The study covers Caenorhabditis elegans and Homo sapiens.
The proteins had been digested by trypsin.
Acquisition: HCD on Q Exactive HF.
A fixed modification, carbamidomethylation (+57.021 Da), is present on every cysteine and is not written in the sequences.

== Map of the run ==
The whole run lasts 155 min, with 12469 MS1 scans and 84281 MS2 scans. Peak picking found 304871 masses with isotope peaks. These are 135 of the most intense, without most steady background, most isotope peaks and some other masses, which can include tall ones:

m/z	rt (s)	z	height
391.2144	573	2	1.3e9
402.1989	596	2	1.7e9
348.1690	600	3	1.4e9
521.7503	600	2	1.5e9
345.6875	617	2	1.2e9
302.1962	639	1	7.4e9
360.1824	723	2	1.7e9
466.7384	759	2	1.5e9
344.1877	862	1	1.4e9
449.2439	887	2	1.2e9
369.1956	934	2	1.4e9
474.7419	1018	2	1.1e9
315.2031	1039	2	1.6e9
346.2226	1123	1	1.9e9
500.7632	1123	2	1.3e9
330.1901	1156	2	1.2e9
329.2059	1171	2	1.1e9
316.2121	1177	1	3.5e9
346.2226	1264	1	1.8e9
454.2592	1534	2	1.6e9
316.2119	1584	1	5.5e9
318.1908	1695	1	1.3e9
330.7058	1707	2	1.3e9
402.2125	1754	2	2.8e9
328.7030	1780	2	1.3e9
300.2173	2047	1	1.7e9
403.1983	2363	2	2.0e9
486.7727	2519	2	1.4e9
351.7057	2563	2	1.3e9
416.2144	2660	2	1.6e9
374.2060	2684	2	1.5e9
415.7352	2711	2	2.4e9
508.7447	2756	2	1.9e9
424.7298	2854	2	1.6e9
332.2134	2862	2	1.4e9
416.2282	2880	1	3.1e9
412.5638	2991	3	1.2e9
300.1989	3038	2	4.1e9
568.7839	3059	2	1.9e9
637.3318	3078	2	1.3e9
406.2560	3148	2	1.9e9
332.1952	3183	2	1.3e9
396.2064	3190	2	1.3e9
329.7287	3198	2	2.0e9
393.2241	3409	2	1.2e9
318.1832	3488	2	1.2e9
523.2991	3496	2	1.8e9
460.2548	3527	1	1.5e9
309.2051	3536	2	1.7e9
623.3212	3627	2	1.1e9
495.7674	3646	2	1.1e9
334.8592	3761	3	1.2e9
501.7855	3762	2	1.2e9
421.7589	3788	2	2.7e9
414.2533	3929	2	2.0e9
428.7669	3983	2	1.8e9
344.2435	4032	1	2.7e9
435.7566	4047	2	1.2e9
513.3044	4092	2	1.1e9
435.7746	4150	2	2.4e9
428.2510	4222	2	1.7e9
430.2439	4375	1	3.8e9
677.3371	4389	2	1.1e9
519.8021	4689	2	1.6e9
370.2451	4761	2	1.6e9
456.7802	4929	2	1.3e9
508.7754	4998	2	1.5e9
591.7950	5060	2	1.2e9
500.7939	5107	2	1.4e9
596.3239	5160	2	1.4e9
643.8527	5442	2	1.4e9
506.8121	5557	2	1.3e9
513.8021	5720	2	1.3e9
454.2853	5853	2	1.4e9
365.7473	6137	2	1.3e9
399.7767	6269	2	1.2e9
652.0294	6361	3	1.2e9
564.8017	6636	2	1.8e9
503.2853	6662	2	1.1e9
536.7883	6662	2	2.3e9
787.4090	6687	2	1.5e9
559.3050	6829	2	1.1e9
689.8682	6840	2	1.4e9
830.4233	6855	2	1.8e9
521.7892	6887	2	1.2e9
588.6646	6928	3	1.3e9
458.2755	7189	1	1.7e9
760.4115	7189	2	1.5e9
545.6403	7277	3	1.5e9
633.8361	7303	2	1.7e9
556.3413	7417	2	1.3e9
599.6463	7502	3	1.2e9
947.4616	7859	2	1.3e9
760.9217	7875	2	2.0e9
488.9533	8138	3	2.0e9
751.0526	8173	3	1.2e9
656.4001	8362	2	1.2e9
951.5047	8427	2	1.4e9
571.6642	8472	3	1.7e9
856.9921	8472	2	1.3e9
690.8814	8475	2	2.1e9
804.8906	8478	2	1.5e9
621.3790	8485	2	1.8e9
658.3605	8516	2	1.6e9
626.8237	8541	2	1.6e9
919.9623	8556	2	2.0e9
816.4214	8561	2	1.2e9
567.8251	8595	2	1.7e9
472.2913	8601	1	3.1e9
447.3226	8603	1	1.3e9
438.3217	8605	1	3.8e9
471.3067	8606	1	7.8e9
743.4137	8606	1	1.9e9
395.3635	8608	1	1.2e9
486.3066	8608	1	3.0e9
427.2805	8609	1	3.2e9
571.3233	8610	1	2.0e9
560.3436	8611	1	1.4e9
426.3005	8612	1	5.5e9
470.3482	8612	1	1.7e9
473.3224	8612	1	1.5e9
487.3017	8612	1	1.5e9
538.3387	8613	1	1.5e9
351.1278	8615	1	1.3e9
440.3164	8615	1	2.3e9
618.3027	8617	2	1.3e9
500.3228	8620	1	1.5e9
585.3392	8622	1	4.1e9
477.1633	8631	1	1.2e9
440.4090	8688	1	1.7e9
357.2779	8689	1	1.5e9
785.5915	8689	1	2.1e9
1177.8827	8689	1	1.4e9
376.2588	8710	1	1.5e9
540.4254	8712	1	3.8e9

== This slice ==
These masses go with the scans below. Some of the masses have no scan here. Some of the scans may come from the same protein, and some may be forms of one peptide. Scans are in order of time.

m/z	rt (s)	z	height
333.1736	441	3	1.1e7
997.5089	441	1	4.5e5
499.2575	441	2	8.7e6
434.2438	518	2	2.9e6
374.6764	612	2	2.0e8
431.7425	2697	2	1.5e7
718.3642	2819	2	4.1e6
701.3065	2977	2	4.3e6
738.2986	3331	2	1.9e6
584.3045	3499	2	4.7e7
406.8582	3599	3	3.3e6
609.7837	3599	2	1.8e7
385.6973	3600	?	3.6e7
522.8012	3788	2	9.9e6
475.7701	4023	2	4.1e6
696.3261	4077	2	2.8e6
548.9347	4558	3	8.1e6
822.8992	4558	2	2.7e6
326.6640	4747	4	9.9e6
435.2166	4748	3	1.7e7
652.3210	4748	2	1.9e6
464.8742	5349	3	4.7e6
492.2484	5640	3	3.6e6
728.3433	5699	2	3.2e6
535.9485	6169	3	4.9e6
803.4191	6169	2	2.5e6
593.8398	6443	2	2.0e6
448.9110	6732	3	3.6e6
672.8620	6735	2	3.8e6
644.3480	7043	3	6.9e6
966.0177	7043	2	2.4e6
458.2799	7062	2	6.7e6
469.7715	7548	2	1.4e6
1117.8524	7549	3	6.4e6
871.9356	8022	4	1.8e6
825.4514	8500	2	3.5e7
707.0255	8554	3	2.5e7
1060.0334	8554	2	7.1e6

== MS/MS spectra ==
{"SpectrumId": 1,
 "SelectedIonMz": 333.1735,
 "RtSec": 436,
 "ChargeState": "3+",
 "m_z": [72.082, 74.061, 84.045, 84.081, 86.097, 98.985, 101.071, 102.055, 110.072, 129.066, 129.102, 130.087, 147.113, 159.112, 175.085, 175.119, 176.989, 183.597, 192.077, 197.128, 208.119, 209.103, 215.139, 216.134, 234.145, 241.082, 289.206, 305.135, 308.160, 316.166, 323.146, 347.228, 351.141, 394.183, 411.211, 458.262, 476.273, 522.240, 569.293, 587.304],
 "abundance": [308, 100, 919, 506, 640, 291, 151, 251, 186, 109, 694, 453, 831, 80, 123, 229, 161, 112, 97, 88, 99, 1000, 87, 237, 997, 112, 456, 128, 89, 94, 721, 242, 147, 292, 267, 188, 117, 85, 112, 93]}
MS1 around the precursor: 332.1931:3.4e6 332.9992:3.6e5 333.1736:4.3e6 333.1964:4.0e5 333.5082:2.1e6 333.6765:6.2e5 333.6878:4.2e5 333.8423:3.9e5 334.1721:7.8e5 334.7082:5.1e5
Assignments: y1 +K at 147.113 | y1 2+ at 74.061 | y2 +S at 234.145 | y3 +L at 347.228 | y4 +E at 476.273 | b2 +AH at 209.103 | b3 +N at 323.146 | b4 +A at 394.183 | b5 +Q at 522.240 | y1-H2O at 129.102 | y1-NH3 at 130.087 | y2-H2O at 216.134 | y4-H2O at 458.262 | y5-NH3 at 587.304 | b3-H2O at 305.135 | imm E-H2O at 84.045 | imm K-NH3 at 84.081 | imm L/I at 86.097 | imm Q at 101.071 | imm E at 102.055 | imm H at 110.072
Sequences that fit:
  AHNAQELSK [0.99]

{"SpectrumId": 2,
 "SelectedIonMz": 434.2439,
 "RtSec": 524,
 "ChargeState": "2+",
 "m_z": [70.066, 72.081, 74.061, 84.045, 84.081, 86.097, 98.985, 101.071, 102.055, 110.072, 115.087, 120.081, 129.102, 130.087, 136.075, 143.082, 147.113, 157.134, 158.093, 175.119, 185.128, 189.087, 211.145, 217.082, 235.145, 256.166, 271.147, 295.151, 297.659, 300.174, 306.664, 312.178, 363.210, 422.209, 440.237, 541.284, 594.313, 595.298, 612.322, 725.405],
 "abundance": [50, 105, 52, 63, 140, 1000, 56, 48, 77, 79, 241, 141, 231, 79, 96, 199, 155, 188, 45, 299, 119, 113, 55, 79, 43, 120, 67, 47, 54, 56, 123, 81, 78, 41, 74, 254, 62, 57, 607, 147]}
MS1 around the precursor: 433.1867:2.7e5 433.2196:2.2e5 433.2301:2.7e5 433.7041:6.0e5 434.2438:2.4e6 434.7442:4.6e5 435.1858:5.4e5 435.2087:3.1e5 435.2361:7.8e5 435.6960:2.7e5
Assignments: y1 +R at 175.119 | y2 +H at 312.178 | y3 +Q at 440.237 | y4 +T at 541.284 | y4 2+ at 271.147 | y5 +A at 612.322 | y5 2+ at 306.664 | y6 +I at 725.405 | y6 2+ at 363.210 | b2 +AA at 143.082 | b3 +I at 256.166 | y1-NH3 at 158.093 | y2-NH3 at 295.151 | y5-H2O at 594.313 | y5-NH3 at 595.298 | y5-H2O 2+ at 297.659 | a2 at 115.087 | internal-AI-CO at 157.134 | internal-AI at 185.128 | imm T at 74.061 | imm Q-NH3 at 84.045 | imm L/I at 86.097 | imm Q at 101.071 | imm H at 110.072
Sequences that fit:
  AAIATQHR [0.99]

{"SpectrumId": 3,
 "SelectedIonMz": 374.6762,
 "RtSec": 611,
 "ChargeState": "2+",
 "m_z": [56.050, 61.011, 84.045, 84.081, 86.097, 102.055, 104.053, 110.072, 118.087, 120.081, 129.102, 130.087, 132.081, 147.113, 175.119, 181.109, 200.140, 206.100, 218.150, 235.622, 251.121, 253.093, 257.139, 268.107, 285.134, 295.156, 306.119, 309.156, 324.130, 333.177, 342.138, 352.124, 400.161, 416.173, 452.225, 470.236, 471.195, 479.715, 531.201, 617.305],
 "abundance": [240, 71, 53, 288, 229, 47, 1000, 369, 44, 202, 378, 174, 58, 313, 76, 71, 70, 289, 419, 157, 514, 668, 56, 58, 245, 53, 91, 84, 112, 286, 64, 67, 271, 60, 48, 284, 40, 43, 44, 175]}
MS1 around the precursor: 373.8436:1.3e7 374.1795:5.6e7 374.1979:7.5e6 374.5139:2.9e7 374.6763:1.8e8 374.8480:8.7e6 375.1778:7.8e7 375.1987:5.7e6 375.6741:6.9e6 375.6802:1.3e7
Assignments: y1 +K at 147.113 | y2 +A at 218.150 | y3 +D at 333.177 | b4 at 416.173 | b5 +D at 531.201 | y1-H2O at 129.102 | y1-NH3 at 130.087 | y2-H2O at 200.140 | imm K-NH3 at 84.081
Sequences that fit:
  KDGDDAK [0.35]

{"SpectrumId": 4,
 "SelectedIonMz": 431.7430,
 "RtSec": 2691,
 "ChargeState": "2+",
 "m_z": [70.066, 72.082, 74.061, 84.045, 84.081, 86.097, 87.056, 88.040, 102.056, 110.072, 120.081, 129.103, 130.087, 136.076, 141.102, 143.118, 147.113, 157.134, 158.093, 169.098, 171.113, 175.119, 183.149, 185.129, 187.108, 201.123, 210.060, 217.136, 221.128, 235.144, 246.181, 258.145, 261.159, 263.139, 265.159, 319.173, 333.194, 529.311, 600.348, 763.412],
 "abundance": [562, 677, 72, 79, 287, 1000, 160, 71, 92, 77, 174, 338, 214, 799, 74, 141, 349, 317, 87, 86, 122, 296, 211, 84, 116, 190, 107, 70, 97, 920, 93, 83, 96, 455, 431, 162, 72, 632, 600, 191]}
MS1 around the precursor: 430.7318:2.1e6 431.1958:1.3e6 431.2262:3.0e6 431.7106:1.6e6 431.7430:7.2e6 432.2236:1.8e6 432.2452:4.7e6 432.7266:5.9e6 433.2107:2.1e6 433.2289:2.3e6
Assignments: y1 +K at 147.113 | y4 +ERP at 529.311 | y4 2+ at 265.159 | y5 +A at 600.348 | y6 +Y at 763.412 | b2 +VY at 263.139 | y1-H2O at 129.103 | y1-NH3 at 130.087 | a2 at 235.144 | imm P at 70.066 | imm V at 72.082 | imm E-H2O at 84.045 | imm K-NH3 at 84.081 | imm E at 102.056 | imm Y at 136.076
Sequences that fit:
  VYAERPK [0.95]

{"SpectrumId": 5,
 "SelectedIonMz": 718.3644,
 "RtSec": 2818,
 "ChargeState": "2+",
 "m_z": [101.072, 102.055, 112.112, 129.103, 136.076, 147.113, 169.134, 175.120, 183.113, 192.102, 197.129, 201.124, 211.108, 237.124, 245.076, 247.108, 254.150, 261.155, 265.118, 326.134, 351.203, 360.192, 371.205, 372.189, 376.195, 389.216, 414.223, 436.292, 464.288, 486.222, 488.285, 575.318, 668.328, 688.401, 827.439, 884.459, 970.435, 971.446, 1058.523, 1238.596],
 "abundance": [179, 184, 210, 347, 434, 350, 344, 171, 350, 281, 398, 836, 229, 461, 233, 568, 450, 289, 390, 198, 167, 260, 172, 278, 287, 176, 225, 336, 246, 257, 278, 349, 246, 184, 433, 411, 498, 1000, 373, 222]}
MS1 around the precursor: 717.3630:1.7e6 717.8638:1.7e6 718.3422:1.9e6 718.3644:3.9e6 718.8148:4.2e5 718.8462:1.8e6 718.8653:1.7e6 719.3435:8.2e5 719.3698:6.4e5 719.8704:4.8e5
Assignments: y1 +K at 147.113 | y4 +NVQ at 488.285 | y8 at 827.439 | y8 2+ at 414.223 | y9 +G at 884.459 | y11 +SS at 1058.523 | b2 +YT at 265.118 | y1-H2O at 129.103 | b2-H2O at 247.108 | b3-H2O at 360.192 | a2 at 237.124 | imm Q at 101.072 | imm Y at 136.076
Sequences that fit:
  YTLSSGPGGQNVQK [0.85]

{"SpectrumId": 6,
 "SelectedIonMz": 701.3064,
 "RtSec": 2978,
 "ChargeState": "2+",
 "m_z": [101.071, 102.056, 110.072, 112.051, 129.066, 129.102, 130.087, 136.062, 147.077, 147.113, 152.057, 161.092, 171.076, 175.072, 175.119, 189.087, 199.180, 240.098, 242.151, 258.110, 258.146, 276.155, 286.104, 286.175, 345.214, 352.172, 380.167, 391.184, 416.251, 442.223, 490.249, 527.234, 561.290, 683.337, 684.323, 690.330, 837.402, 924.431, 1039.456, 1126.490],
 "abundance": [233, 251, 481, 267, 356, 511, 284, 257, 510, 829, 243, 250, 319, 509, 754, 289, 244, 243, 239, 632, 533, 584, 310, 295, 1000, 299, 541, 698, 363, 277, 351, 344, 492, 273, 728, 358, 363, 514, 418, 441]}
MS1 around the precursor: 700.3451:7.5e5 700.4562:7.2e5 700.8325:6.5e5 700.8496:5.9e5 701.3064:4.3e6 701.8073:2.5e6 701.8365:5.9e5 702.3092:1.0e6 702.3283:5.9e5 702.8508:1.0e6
Assignments: y1 +K at 147.113 | y2 +E at 276.155 | y3 +D at 391.184 | y4 +V at 490.249 | y5 +A at 561.290 | y6 +E at 690.330 | y7 +F at 837.402 | y8 +S at 924.431 | y9 +D at 1039.456 | y10 +S at 1126.490 | b2 +SS at 175.072 | y1-H2O at 129.102 | y1-NH3 at 130.087 | y2-H2O at 258.146 | b3-H2O at 258.110 | a2 at 147.077 | internal-ST-CO at 161.092 | internal-ST-H2O at 171.076 | internal-ST at 189.087 | imm E at 102.056
Sequences that fit:
  SSTSDSFEAVDEK [0.99]

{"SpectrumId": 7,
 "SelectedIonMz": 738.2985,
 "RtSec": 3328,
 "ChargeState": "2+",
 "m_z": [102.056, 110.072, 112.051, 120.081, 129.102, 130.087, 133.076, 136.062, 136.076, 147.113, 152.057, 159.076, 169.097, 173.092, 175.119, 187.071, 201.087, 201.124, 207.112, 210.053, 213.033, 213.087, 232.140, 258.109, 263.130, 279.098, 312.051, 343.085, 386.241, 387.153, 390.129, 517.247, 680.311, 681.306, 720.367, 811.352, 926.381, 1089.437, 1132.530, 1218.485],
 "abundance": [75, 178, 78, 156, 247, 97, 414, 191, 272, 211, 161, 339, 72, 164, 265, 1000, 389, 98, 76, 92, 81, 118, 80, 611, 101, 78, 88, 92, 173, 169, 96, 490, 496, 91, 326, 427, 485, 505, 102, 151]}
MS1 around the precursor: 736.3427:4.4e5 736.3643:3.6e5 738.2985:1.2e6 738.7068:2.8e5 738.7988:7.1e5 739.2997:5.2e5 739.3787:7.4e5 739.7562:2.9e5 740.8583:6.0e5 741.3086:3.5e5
Assignments: y1 +R at 175.119 | y2 +G at 232.140 | y5 +GNN at 517.247 | y6 +Y at 680.311 | y7 +M at 811.352 | y8 +D at 926.381 | y9 +Y at 1089.437 | y10 +E at 1218.485 | b2 +DA at 187.071 | b3 +A at 258.109 | b4 +E at 387.153 | a2 at 159.076 | internal-AE-CO at 173.092 | internal-AE at 201.087 | internal-YD at 279.098 | imm E at 102.056 | imm Y at 136.076
Sequences that fit:
  DAAEYDMYGNNGR [0.99]

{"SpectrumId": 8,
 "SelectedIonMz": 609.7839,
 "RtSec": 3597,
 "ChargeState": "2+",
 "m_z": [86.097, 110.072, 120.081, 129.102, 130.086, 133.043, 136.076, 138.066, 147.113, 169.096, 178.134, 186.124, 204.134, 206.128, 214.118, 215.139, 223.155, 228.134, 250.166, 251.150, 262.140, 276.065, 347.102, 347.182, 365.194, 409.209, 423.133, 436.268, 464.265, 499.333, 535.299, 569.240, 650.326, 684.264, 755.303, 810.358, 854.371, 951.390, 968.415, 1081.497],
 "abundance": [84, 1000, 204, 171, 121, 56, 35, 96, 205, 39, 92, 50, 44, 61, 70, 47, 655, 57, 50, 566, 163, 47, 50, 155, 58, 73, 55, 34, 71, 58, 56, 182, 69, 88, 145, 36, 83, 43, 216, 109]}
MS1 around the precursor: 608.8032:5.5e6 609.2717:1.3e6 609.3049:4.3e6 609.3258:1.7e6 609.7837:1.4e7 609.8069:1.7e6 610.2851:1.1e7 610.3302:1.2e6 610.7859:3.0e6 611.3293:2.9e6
Assignments: y1 +K at 147.113 | y2 +D at 262.140 | y3 +F at 409.209 | y4 +C at 569.240 | y5 +D at 684.264 | y6 +A at 755.303 | y7 +V at 854.371 | y8 +N at 968.415 | y9 +L at 1081.497 | b2 +HL at 251.150 | b3 +N at 365.194 | b4 +V at 464.265 | b5 +A at 535.299 | b6 +D at 650.326 | b7 +C at 810.358 | y1-H2O at 129.102 | y1-NH3 at 130.086 | y8-NH3 at 951.390 | b3-H2O at 347.182 | a2 at 223.155 | a4 at 436.268 | internal-NV-CO at 186.124 | internal-NV at 214.118 | internal-LN at 228.134 | internal-DC at 276.065 | internal-ADC at 347.102 | internal-DCF at 423.133 | imm L/I at 86.097 | imm H at 110.072 | imm F at 120.081 | imm C(cam) at 133.043
Sequences that fit:
  HLNVADCFDK [0.99]

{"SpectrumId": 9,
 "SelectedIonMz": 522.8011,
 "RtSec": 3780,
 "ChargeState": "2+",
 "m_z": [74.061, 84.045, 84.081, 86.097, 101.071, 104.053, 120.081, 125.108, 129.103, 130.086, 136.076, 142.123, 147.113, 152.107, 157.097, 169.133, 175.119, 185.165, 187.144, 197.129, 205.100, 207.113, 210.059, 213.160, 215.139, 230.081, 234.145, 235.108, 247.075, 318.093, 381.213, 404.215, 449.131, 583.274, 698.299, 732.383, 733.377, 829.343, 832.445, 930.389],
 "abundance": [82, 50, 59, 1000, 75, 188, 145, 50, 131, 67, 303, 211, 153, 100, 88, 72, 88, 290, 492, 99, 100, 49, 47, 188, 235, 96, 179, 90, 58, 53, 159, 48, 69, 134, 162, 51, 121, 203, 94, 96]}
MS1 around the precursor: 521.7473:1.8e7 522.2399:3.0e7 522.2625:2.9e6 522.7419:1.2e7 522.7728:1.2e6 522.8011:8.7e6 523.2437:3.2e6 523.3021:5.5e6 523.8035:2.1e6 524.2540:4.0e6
Assignments: y1 +K at 147.113 | y4 +AAD at 404.215 | y7 +TEV at 733.377 | y8 +V at 832.445 | b2 +VL at 213.160 | y1-H2O at 129.103 | y1-NH3 at 130.086 | a2 at 185.165 | imm T at 74.061 | imm E-H2O at 84.045 | imm K-NH3 at 84.081 | imm L/I at 86.097
Sequences that fit:
  VLVTEVAADK [0.90]

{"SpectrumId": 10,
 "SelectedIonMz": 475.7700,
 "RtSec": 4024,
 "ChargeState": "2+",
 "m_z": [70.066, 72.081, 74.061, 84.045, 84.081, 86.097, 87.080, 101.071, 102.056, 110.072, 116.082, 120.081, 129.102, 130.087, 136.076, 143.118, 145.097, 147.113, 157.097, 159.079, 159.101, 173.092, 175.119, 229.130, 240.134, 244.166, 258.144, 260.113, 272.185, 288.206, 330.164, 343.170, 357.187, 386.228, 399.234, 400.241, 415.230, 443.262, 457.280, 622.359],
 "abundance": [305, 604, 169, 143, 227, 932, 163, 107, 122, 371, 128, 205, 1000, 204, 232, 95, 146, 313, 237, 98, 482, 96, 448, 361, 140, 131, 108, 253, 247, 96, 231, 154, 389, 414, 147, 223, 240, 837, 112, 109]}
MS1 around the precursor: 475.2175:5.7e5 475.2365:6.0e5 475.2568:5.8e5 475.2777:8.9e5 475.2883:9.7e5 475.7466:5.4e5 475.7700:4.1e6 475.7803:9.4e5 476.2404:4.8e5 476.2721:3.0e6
Assignments: y1 +K at 147.113 | y5 at 622.359 | b2 +GV at 157.097 | b3 +T at 258.144 | y1-NH3 at 130.087 | y4-H2O at 457.280 | b3-H2O at 240.134 | a2 at 129.102 | imm V at 72.081 | imm T at 74.061 | imm K-NH3 at 84.081 | imm L/I at 86.097 | imm F at 120.081
Sequences that fit:
  GVTAFNTIK [0.95]

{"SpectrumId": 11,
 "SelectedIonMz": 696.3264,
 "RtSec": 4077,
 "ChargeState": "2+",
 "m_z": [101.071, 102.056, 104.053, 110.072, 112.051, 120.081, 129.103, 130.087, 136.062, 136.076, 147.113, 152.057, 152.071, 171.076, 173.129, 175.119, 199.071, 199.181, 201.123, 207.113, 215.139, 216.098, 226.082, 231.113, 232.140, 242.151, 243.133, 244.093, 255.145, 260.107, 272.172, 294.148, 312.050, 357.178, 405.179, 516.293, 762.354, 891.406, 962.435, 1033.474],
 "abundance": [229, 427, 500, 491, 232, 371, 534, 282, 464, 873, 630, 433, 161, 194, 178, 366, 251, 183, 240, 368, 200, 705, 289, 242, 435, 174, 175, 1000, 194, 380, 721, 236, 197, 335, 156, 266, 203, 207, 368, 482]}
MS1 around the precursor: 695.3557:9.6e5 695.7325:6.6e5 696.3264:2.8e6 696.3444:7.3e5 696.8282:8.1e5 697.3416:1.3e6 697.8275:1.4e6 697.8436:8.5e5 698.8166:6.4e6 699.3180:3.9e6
Assignments: y1 +R at 175.119 | y5 at 516.293 | y7 +MD at 762.354 | y8 +E at 891.406 | y9 +A at 962.435 | y10 +A at 1033.474 | b3 +AGM at 260.107 | a2 at 101.071 | internal-VAA at 242.151 | imm E at 102.056 | imm M at 104.053
Sequences that fit:
  AGMVAAEMDAQAAR [0.99]

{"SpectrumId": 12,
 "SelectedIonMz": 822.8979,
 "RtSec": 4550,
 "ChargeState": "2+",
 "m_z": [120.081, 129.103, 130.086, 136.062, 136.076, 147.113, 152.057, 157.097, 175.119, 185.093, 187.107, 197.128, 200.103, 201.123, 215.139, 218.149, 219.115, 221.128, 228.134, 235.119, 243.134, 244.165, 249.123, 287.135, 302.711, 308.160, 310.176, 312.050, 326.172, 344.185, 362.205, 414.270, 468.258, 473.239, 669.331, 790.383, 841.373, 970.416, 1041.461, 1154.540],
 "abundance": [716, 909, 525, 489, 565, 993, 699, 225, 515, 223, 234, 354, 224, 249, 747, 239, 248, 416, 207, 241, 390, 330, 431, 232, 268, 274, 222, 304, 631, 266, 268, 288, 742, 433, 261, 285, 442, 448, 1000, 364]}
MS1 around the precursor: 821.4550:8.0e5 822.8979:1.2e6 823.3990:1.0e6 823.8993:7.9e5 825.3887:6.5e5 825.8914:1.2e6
Assignments: y1 +K at 147.113 | y4 +PHS at 468.258 | y6 +SN at 669.331 | y8 +GD at 841.373 | y9 +E at 970.416 | y10 +A at 1041.461 | y11 +L at 1154.540 | b2 +EI at 243.134 | b3 +T at 344.185 | y1-H2O at 129.103 | y1-NH3 at 130.086 | b3-H2O at 326.172 | b4-H2O at 473.239 | a2 at 215.139 | internal-TF-CO at 221.128 | internal-PH at 235.119 | internal-TF at 249.123 | internal-ITF at 362.205 | imm F at 120.081
Sequences that fit:
  EITFLAEGDSNPHSK [0.99]

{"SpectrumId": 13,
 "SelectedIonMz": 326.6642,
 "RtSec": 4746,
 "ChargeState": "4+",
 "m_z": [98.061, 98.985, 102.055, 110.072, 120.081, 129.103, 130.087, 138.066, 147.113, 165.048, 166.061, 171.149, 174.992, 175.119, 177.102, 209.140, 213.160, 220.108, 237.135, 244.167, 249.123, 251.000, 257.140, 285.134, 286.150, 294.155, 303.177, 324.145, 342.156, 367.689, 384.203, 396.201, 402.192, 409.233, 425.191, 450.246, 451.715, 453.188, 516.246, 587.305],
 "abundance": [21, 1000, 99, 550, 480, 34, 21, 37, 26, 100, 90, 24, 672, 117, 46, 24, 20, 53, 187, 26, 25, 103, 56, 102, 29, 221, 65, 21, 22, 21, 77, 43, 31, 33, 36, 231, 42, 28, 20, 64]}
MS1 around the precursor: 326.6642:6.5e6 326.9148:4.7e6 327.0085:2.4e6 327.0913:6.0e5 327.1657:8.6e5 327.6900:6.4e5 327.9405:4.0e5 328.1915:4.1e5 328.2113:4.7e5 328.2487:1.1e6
Assignments: y1 +R at 175.119 | y2 +Q at 303.177 | y3 +F at 450.246 | y4 +H at 587.305 | y4 2+ at 294.155 | y5 2+ +F at 367.689 | y6 2+ +G at 396.201 | y9 3+ +HFE at 402.192 | b2 +VH at 237.135 | b3 +F at 384.203 | y2-NH3 at 286.150 | y7-H2O 2+ at 451.715 | a2 at 209.140 | internal-HF-CO at 257.140 | internal-HF at 285.134 | internal-GFH at 342.156 | imm E at 102.055 | imm H at 110.072 | imm F at 120.081
Sequences that fit:
  VHFEGFHFQR [0.99]

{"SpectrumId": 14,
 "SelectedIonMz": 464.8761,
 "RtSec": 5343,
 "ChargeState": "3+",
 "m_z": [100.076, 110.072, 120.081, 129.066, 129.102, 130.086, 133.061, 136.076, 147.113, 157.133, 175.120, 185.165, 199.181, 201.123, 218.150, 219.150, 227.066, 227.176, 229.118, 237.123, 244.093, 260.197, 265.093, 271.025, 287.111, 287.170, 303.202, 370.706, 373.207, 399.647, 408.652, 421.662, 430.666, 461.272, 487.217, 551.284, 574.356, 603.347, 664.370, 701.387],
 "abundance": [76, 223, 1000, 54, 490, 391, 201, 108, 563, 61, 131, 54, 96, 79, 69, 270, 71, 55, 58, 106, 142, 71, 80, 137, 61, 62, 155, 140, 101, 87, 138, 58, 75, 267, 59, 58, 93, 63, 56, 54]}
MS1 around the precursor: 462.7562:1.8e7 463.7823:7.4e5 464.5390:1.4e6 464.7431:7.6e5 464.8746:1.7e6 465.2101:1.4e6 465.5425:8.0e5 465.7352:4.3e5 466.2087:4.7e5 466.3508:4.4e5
Assignments: no assignments
Sequences that fit: not identified

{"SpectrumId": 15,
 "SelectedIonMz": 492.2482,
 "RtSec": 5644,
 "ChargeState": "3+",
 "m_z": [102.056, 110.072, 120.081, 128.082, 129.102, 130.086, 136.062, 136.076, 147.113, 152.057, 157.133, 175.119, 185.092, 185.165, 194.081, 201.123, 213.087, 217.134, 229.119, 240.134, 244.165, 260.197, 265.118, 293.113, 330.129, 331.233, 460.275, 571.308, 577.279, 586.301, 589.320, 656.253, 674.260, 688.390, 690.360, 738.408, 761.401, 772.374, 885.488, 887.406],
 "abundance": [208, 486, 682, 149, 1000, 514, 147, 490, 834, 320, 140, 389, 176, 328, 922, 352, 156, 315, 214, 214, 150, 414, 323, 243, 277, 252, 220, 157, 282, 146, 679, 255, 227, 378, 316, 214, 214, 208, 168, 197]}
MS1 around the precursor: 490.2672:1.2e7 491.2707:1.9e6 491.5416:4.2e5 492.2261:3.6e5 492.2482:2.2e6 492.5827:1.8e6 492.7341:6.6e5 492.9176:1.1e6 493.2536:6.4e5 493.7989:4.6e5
Assignments: y1 +K at 147.113 | y2 +L at 260.197 | y3 +A at 331.233 | y4 +E at 460.275 | y5 +E at 589.320 | y6 +V at 688.390 | b6 at 674.260 | y1-H2O at 129.102 | y1-NH3 at 130.086 | y5-H2O at 571.308 | b2-H2O at 240.134 | b6-H2O at 656.253 | a1 at 102.056 | internal-EEA at 330.129
Sequences that fit:
  EKDGEDLVEEALK [0.99]

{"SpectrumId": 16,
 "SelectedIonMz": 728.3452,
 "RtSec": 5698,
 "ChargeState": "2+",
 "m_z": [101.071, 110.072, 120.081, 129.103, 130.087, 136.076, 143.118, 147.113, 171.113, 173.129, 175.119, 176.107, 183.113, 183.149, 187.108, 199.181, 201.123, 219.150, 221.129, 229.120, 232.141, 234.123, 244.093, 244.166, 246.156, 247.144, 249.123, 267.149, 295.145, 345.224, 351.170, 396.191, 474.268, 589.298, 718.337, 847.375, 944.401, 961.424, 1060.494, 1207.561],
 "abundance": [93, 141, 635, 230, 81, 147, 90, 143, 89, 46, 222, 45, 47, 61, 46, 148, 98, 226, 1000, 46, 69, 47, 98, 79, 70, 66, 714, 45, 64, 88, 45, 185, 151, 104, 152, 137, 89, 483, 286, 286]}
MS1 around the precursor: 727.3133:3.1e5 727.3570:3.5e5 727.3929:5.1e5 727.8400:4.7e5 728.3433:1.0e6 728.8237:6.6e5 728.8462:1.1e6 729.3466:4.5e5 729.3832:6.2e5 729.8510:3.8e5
Assignments: y1 +R at 175.119 | y2 +A at 246.156 | y3 +V at 345.224 | y4 +E at 474.268 | y5 +D at 589.298 | y6 +E at 718.337 | y7 +E at 847.375 | y8 +N at 961.424 | y9 +V at 1060.494 | y10 +F at 1207.561 | b2 +TF at 249.123 | b3 +F at 396.191 | y8-NH3 at 944.401 | a2 at 221.129 | internal-VA-CO at 143.118 | internal-VA at 171.113 | internal-EV-CO at 201.123 | internal-FV-CO at 219.150 | internal-EV at 229.120 | internal-NE at 244.093 | internal-FV at 247.144 | internal-FF-CO at 267.149 | internal-FF at 295.145 | imm F at 120.081
Sequences that fit:
  TFFVNEEDEVAR [0.99]

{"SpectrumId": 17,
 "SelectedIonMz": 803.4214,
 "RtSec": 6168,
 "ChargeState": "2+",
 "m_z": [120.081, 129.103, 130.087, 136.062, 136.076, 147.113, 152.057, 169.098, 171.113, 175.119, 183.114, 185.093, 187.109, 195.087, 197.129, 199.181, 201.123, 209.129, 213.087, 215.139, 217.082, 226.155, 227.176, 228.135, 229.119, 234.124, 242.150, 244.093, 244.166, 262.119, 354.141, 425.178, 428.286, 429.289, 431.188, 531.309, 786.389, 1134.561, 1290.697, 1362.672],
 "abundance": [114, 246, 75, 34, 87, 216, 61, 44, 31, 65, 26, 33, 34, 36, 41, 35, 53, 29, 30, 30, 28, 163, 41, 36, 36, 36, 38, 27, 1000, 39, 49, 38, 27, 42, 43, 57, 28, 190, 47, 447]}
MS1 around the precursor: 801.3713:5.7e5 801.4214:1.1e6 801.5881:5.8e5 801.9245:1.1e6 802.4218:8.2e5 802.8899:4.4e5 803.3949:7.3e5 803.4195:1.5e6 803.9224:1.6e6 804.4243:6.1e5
Assignments: y1 +K at 147.113 | y2 +P at 244.166 | b2 +NF at 262.119 | b4 +IR at 531.309 | b9 at 1134.561 | b11 +ID at 1362.672 | y1-H2O at 129.103 | y1-NH3 at 130.087 | y2-H2O at 226.155 | a2 at 234.124 | internal-DP-CO at 185.093 | internal-VE-CO at 201.123 | internal-DP at 213.087 | internal-VE at 229.119 | imm F at 120.081 | imm Y at 136.076
Sequences that fit:
  NFIRPYVEDIDPK [0.90]

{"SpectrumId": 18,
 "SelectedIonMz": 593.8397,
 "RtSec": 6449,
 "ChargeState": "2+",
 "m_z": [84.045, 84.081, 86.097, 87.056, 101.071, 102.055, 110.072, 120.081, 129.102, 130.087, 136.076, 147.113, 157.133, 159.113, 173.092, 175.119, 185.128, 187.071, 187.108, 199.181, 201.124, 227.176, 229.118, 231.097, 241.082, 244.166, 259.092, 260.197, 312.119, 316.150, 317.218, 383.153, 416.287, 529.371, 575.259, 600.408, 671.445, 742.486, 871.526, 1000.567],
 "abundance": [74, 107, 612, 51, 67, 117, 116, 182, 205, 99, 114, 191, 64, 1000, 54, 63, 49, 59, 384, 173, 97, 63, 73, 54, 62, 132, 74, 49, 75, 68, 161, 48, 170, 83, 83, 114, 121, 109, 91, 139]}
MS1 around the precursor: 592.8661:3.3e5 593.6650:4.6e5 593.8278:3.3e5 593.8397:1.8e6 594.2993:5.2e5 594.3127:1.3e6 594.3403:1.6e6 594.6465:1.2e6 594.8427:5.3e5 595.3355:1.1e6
Assignments: y1 +K at 147.113 | y2 +L at 260.197 | y3 +G at 317.218 | y4 +V at 416.287 | y5 +I at 529.371 | y6 +A at 600.408 | y7 +A at 671.445 | y8 +A at 742.486 | y9 +E at 871.526 | y10 +E at 1000.567 | b2 +SV at 187.108 | b3 +E at 316.150 | y1-H2O at 129.102 | y1-NH3 at 130.087 | a2 at 159.113 | internal-AI-CO at 157.133 | internal-AI at 185.128 | internal-VE-CO at 201.124 | internal-VE at 229.118 | internal-EE-CO at 231.097 | internal-EE-H2O at 241.082 | internal-EE at 259.092 | imm E-H2O at 84.045 | imm K-NH3 at 84.081 | imm L/I at 86.097 | imm E at 102.055
Sequences that fit:
  SVEEAAAIVGLK [0.99]

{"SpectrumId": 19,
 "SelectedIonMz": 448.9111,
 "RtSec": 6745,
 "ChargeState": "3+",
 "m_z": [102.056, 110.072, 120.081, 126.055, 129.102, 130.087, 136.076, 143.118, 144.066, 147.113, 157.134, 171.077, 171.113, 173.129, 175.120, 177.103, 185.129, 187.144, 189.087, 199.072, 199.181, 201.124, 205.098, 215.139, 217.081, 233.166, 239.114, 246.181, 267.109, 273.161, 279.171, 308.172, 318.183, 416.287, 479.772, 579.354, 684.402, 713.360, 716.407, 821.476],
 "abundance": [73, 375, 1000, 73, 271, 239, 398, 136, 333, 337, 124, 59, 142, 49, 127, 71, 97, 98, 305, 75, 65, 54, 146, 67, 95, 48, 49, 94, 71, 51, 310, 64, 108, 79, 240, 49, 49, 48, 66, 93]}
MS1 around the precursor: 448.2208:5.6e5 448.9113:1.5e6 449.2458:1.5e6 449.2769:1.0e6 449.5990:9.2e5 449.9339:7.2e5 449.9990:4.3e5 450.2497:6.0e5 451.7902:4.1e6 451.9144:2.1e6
Assignments: y1 +K at 147.113 | y2 +V at 246.181 | y4 +GL at 416.287 | y5 +Y at 579.354 | y7 +EL at 821.476 | y8 2+ +H at 479.772 | b2 +DT at 217.081 | y1-H2O at 129.102 | y1-NH3 at 130.087 | b2-H2O at 199.072 | a2 at 189.087 | internal-AVH at 308.172 | imm E at 102.056 | imm H at 110.072 | imm Y at 136.076
Sequences that fit:
  DTAVHELYGLVK [0.99]

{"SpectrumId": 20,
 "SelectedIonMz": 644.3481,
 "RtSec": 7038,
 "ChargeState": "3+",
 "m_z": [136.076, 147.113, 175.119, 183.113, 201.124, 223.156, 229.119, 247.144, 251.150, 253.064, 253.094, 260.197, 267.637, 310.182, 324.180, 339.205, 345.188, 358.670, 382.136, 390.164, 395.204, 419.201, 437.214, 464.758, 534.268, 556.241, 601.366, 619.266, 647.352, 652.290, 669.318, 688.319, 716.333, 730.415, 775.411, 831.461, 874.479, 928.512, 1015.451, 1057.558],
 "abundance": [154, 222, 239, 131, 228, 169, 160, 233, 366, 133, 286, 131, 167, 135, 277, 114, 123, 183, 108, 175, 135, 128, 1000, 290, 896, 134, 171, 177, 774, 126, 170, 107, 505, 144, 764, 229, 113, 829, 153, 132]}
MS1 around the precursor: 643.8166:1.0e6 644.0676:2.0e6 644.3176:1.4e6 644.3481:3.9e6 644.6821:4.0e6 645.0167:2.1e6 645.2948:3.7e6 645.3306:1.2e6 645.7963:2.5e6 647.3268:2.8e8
Assignments: y1 +K at 147.113 | y2 +L at 260.197 | y5 +NNL at 601.366 | y6 +E at 730.415 | y7 +T at 831.461 | y8 +P at 928.512 | y8 2+ at 464.758 | y9 +E at 1057.558 | b2 +HL at 251.150 | b4 +AD at 437.214 | b5 +P at 534.268 | b5 2+ at 267.637 | b6 +L at 647.352 | b6 2+ at 324.180 | b7 +Q at 775.411 | b8 +V at 874.479 | b4-H2O at 419.201 | a2 at 223.156 | internal-VE-CO at 201.124 | internal-VE at 229.119 | internal-PLQ at 339.205 | internal-PTENN at 556.241 | internal-PTENNL at 669.318
Sequences that fit:
  HLADPLQVEPTENNLLK [0.99]

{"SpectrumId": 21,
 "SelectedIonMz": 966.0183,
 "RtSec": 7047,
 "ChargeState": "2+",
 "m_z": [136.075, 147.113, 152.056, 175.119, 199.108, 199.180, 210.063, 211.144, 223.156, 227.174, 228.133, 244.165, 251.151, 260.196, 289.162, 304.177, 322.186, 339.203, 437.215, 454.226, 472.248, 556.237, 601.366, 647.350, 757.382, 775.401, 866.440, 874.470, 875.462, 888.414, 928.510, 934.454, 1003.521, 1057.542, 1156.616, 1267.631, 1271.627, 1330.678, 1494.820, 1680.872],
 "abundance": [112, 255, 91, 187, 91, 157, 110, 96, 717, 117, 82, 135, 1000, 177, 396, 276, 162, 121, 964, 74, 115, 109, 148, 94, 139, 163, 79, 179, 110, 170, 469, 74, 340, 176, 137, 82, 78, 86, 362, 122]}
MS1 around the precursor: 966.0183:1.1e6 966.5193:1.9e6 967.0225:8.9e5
Same neutral mass as scan 20, at another charge and at about the same time. The peaks in common include that scan's b6, b7, b8, y1, y2, y5, y8 and y9.
Assignments: y1 +K at 147.113 | y2 +L at 260.196 | y5 +NNL at 601.366 | y8 +PTE at 928.510 | y9 +E at 1057.542 | y10 +V at 1156.616 | y13 +PLQ at 1494.820 | y15 +AD at 1680.872 | b2 +HL at 251.151 | b3 +A at 322.186 | b4 +D at 437.215 | b6 +PL at 647.350 | b7 +Q at 775.401 | b8 +V at 874.470 | b9 +E at 1003.521 | b12 +PTE at 1330.678 | y11-NH3 at 1267.631 | b3-H2O at 304.177 | a2 at 223.156 | internal-PT at 199.108 | internal-LL-CO at 199.180 | internal-PL at 211.144 | internal-LL at 227.174 | internal-QV at 228.133 | internal-PLQ at 339.203 | internal-DPLQ at 454.226 | internal-PTENN at 556.237
Sequences that fit:
  HLADPLQVEPTENNLLK [0.99]

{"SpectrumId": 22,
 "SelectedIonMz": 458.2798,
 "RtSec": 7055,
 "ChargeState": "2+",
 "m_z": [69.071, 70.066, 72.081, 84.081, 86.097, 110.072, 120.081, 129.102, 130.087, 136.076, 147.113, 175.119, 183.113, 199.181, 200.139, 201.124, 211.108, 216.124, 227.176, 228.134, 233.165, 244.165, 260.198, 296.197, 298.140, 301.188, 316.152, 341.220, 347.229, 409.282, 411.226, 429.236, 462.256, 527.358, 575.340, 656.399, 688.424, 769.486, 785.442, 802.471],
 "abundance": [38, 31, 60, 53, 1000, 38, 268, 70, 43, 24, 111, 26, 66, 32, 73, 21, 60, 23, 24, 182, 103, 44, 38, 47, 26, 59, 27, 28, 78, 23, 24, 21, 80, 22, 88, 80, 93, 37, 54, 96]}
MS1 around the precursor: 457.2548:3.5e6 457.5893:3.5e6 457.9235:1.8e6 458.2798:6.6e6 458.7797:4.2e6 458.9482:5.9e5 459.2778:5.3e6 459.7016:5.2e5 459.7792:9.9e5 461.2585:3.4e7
Assignments: y1 +K at 147.113 | y2 +L at 260.198 | y3 +S at 347.229 | y4 +D at 462.256 | y5 +L at 575.340 | y6 +L at 688.424 | y7 +N at 802.471 | b2 +IN at 228.134 | b3 +L at 341.220 | y1-H2O at 129.102 | y1-NH3 at 130.087 | y7-NH3 at 785.442 | b2-NH3 at 211.108 | a2 at 200.139 | internal-SL-H2O at 183.113 | internal-LL-CO at 199.181 | internal-SL at 201.124 | internal-LL at 227.176 | internal-LDS-H2O at 298.140 | internal-LDS at 316.152 | internal-LLDS at 429.236 | imm K-NH3 at 84.081 | imm L/I at 86.097
Sequences that fit:
  INLLDSLK [0.99]
Likely co-fragmented peptide: FLELLGPK, charge 2, m/z 458.78; its peaks: y2 at 244.165 | y3 at 301.188 | y5 at 527.358 | y6 at 656.399 | y7 at 769.486

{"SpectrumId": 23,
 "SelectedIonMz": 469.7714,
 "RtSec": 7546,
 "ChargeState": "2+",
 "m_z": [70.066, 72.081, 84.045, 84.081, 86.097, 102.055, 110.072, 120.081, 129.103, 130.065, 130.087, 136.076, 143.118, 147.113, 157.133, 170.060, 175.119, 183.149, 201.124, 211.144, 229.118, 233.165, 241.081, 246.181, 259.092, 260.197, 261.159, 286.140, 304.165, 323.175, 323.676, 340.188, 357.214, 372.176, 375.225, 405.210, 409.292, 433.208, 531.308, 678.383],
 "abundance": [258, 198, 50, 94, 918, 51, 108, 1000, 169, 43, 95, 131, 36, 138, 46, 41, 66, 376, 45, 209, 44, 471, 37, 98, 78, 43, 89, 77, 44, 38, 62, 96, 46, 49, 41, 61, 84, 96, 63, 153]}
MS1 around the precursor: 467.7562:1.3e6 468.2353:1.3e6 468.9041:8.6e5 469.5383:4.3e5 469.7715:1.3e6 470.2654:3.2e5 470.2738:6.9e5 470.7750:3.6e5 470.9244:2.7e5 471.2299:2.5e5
Assignments: y1 +K at 147.113 | y2 +V at 246.181 | y3 +E at 375.225 | y5 +GV at 531.308 | y6 +F at 678.383 | b2 +FL at 261.159 | y1-H2O at 129.103 | y1-NH3 at 130.087 | y3-H2O at 357.214 | a2 at 233.165 | internal-VE-CO at 201.124 | internal-VE at 229.118 | internal-GVE at 286.140 | internal-FGV at 304.165 | internal-FGVE at 433.208 | imm V at 72.081 | imm E-H2O at 84.045 | imm K-NH3 at 84.081 | imm L/I at 86.097 | imm E at 102.055 | imm F at 120.081
Sequences that fit:
  FLFGVEVK [0.99]

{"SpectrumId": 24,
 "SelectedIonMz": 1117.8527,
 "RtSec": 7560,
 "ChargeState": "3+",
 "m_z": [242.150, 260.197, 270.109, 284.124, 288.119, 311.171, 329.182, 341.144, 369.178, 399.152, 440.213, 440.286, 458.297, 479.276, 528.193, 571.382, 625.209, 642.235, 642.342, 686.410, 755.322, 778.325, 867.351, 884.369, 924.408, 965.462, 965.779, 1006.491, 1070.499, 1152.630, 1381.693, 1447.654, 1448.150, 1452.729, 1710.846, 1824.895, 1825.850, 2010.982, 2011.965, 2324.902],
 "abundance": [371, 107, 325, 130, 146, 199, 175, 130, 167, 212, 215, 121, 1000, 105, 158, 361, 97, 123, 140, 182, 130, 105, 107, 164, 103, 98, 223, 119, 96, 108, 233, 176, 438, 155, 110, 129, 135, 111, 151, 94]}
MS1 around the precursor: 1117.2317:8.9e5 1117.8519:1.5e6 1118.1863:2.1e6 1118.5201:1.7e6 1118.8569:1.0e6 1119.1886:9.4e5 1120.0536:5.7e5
Assignments: y2 +LK at 260.197 | y4 +PT at 458.297 | y5 +I at 571.382 | y6 +D at 686.410 | y10 at 1152.630 | y13 +GGD at 1381.693 | y14 +A at 1452.729 | y19 at 2010.982 | y20 2+ +E at 1070.499 | b3 +AVA at 242.150 | b4 +S at 329.182 | y4-H2O at 440.286 | b4-H2O at 311.171 | b5-H2O at 440.213 | internal-ASE-H2O at 270.109 | internal-PAD at 284.124 | internal-ASE at 288.119 | internal-PADD at 399.152 | internal-PADDE at 528.193 | internal-PADDEN at 642.235
Sequences that fit:
  AVASEPADDENLESVDEQAGGDESHIDIPTLK [0.90]

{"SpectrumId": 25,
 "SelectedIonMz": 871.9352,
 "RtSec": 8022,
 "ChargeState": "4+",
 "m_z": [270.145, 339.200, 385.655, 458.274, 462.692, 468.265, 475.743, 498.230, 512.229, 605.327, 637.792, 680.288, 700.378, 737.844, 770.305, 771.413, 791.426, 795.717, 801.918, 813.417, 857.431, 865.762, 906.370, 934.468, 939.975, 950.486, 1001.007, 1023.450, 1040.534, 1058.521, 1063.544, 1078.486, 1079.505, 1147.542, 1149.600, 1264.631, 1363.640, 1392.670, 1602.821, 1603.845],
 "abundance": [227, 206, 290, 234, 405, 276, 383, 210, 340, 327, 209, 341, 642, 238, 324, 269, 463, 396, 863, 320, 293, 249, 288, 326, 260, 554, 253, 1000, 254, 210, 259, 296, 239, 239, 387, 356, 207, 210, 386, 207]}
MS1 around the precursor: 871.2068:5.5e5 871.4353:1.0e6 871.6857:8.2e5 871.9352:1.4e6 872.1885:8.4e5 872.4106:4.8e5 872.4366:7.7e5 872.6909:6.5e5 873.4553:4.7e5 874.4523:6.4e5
Assignments: y4 at 468.265 | y5 +H at 605.327 | y7 +SV at 791.426 | y11 at 1149.600 | y12 +D at 1264.631 | y13 +Q at 1392.670 | y15 +PL at 1602.821 | y15 2+ at 801.918 | y17 2+ +FE at 939.975 | b6 at 770.305 | b6 2+ at 385.655 | b8 2+ +PG at 462.692 | b9 +V at 1023.450 | b9 2+ at 512.229 | b14 3+ at 498.230 | y16-H2O 2+ at 857.431 | b8-H2O at 906.370 | b12-H2O 2+ at 637.792 | b14-H2O 2+ at 737.844 | internal-PTA at 270.145 | internal-PLQ at 339.200
Sequences that fit:
  MHSYHNPGVPTALSIFEPLQDGSTISVHGHVR as its M+1 isotope [0.90]

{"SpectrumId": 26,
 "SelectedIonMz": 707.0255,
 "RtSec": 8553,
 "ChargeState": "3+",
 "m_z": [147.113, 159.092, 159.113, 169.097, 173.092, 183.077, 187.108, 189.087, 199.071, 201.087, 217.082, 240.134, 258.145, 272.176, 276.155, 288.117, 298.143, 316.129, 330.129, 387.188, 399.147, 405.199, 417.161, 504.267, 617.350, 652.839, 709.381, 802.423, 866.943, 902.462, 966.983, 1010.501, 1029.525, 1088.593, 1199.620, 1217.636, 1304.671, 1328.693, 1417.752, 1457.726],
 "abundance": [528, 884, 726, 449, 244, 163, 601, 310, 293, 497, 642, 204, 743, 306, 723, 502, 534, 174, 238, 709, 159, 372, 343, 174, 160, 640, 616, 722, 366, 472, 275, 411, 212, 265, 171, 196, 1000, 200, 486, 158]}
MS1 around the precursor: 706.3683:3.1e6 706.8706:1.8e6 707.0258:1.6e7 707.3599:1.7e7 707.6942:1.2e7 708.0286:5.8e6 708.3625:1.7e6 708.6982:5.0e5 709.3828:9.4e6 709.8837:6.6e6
Assignments: y1 +K at 147.113 | y2 +E at 276.155 | y3 +E at 405.199 | y4 +V at 504.267 | y5 +L at 617.350 | y9 at 1088.593 | y10 +E at 1217.636 | y11 +S at 1304.671 | y11 2+ at 652.839 | y12 +L at 1417.752 | y12 2+ at 709.381 | y13 2+ +W at 802.423 | y14 2+ +E at 866.943 | y15 2+ +A at 902.462 | y16 2+ +E at 966.983 | y17 2+ +S at 1010.501 | b2 +VS at 187.108 | b4 +EA at 387.188 | y2-H2O at 258.145 | y10-H2O at 1199.620 | b2-H2O at 169.097 | b3-H2O at 298.143 | a2 at 159.113 | internal-EA-CO at 173.092 | internal-EA-H2O at 183.077 | internal-SE-CO at 189.087 | internal-SE-H2O at 199.071 | internal-EA at 201.087 | internal-SE at 217.082 | internal-SEA at 288.117 | internal-EW at 316.129 | internal-EAE at 330.129 | internal-SEAE at 417.161 | imm W at 159.092
Sequences that fit:
  VSEAEWLSESLRDLVEEK [0.99]

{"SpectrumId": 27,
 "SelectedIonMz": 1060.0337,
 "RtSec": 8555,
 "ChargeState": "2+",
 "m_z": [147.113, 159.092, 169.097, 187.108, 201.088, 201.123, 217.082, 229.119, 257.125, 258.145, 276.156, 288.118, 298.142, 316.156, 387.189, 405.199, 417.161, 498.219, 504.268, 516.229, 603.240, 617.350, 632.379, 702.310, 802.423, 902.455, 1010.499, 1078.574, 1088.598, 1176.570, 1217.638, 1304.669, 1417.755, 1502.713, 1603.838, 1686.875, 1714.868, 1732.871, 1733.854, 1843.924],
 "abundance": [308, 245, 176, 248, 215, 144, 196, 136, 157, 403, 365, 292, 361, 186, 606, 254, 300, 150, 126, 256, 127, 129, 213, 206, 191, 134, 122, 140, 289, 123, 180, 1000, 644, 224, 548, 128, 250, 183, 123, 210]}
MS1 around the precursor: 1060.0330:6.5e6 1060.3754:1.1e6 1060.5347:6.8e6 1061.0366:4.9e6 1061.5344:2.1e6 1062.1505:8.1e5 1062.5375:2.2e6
The same neutral mass as scan 26, in a different charge state and at about the same time. Recurring here: that scan's y5, y9, y10, y11, y12, y13 2+, y15 2+ and y17 2+.
Assignments: y1 +K at 147.113 | y2 +E at 276.156 | y3 +E at 405.199 | y4 +V at 504.268 | y5 +L at 617.350 | y9 at 1088.598 | y10 +E at 1217.638 | y11 +S at 1304.669 | y12 +L at 1417.755 | y13 +W at 1603.838 | y13 2+ at 802.423 | y14 +E at 1732.871 | y15 2+ +A at 902.455 | y17 2+ +SE at 1010.499 | b2 +VS at 187.108 | b4 +EA at 387.189 | b5 +E at 516.229 | b6 +W at 702.310 | b13 at 1502.713 | b15 +LV at 1714.868 | b16 +E at 1843.924 | y2-H2O at 258.145 | b2-H2O at 169.097 | b3-H2O at 298.142 | b5-H2O at 498.219 | a15 at 1686.875 | internal-EA at 201.088 | internal-LS at 201.123 | internal-SE at 217.082 | internal-DL at 229.119 | internal-SEA at 288.118 | internal-SEAE at 417.161 | imm W at 159.092
Sequences that fit:
  VSEAEWLSESLRDLVEEK [0.99]

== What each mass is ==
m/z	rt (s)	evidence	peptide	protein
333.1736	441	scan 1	AHNAQELSK	syx-7
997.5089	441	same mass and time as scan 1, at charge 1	AHNAQELSK	syx-7
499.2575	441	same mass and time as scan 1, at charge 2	AHNAQELSK	syx-7
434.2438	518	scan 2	AAIATQHR	mrpl-58
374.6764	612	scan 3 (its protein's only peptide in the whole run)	KDGDDAK (only a guess)	C50D2.1, if the peptide is right (rests on one peptide)
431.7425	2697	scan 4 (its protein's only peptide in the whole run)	VYAERPK	nhr-129 (rests on one peptide)
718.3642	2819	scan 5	YTLSSGPGGQNVQK	mrpl-58
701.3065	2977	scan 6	SSTSDSFEAVDEK	Uncharacterized protein (Q21821)
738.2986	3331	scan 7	DAAEYDMYGNNGR	syx-7
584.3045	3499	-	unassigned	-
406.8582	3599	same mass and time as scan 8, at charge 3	HLNVADCFDK	mrpl-58
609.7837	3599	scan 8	HLNVADCFDK	mrpl-58
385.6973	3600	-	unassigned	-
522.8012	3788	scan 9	VLVTEVAADK	Y92H12BL.1
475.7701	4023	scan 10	GVTAFNTIK	C29E4.12
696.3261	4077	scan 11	AGMVAAEMDAQAAR	syx-7
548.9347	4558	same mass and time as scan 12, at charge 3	EITFLAEGDSNPHSK	puf-12
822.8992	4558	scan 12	EITFLAEGDSNPHSK	puf-12
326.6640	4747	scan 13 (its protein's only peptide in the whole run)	VHFEGFHFQR	lec-10 (rests on one peptide)
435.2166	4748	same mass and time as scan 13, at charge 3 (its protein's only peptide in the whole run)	VHFEGFHFQR	lec-10 (rests on one peptide)
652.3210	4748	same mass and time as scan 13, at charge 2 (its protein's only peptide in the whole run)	VHFEGFHFQR	lec-10 (rests on one peptide)
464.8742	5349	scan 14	unassigned	-
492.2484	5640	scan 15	EKDGEDLVEEALK	Uncharacterized protein (Q21821)
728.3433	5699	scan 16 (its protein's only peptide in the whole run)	TFFVNEEDEVAR	nnt-1 (rests on one peptide)
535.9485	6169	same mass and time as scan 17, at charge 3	NFIRPYVEDIDPK	inx-12
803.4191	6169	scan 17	NFIRPYVEDIDPK	inx-12
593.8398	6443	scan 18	SVEEAAAIVGLK	C29E4.12
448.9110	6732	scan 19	DTAVHELYGLVK	puf-12
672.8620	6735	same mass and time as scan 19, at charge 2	DTAVHELYGLVK	puf-12
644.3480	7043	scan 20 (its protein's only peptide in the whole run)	HLADPLQVEPTENNLLK	let-630 (rests on one peptide)
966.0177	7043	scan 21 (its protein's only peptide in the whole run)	HLADPLQVEPTENNLLK	let-630 (rests on one peptide)
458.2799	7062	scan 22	INLLDSLK	puf-12
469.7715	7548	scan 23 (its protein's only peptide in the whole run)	FLFGVEVK	lin-61 (rests on one peptide)
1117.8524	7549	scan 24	AVASEPADDENLESVDEQAGGDESHIDIPTLK	puf-12
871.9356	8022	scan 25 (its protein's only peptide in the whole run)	MHSYHNPGVPTALSIFEPLQDGSTISVHGHVR as its M+1 isotope	lec-10 (rests on one peptide)
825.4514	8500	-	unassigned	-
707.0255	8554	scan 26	VSEAEWLSESLRDLVEEK	mrpl-58
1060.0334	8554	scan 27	VSEAEWLSESLRDLVEEK	mrpl-58

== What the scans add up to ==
- Scans 1, 7 and 11: 3 peptides of t-SNARE coiled-coil homology domain-containing protein (syx-7, O62236). These scans cover residues 54-62 and 112-138 of its 248 residues.
- Scans 2, 5, 8, 26 and 27: 4 peptides of Large ribosomal subunit protein mL62 (mrpl-58, Q95QC2). These scans cover residues 37-50, 61-78, 100-109 and 138-145 of its 165 residues.
- Scans 6 and 15: 2 peptides of Uncharacterized protein (CELE_R07E5.7, Q21821). These scans cover residues 21-33 and 81-93 of its 191 residues.
- Scans 10 and 18: 2 peptides of Protein FMC1 homolog (C29E4.12, Q8MNU8). These scans cover residues 8-16 and 90-101 of its 108 residues.
- Scans 12, 19, 22 and 24: 4 peptides of Pumilio domain-containing protein 12 (puf-12, Q09622). These scans cover residues 174-205, 268-279, 456-463 and 569-583 of its 766 residues.
- Scans 13 and 25: 2 peptides of Galectin (lec-10, G5EBV4). These scans cover residues 1-32 and 135-144 of its 192 residues.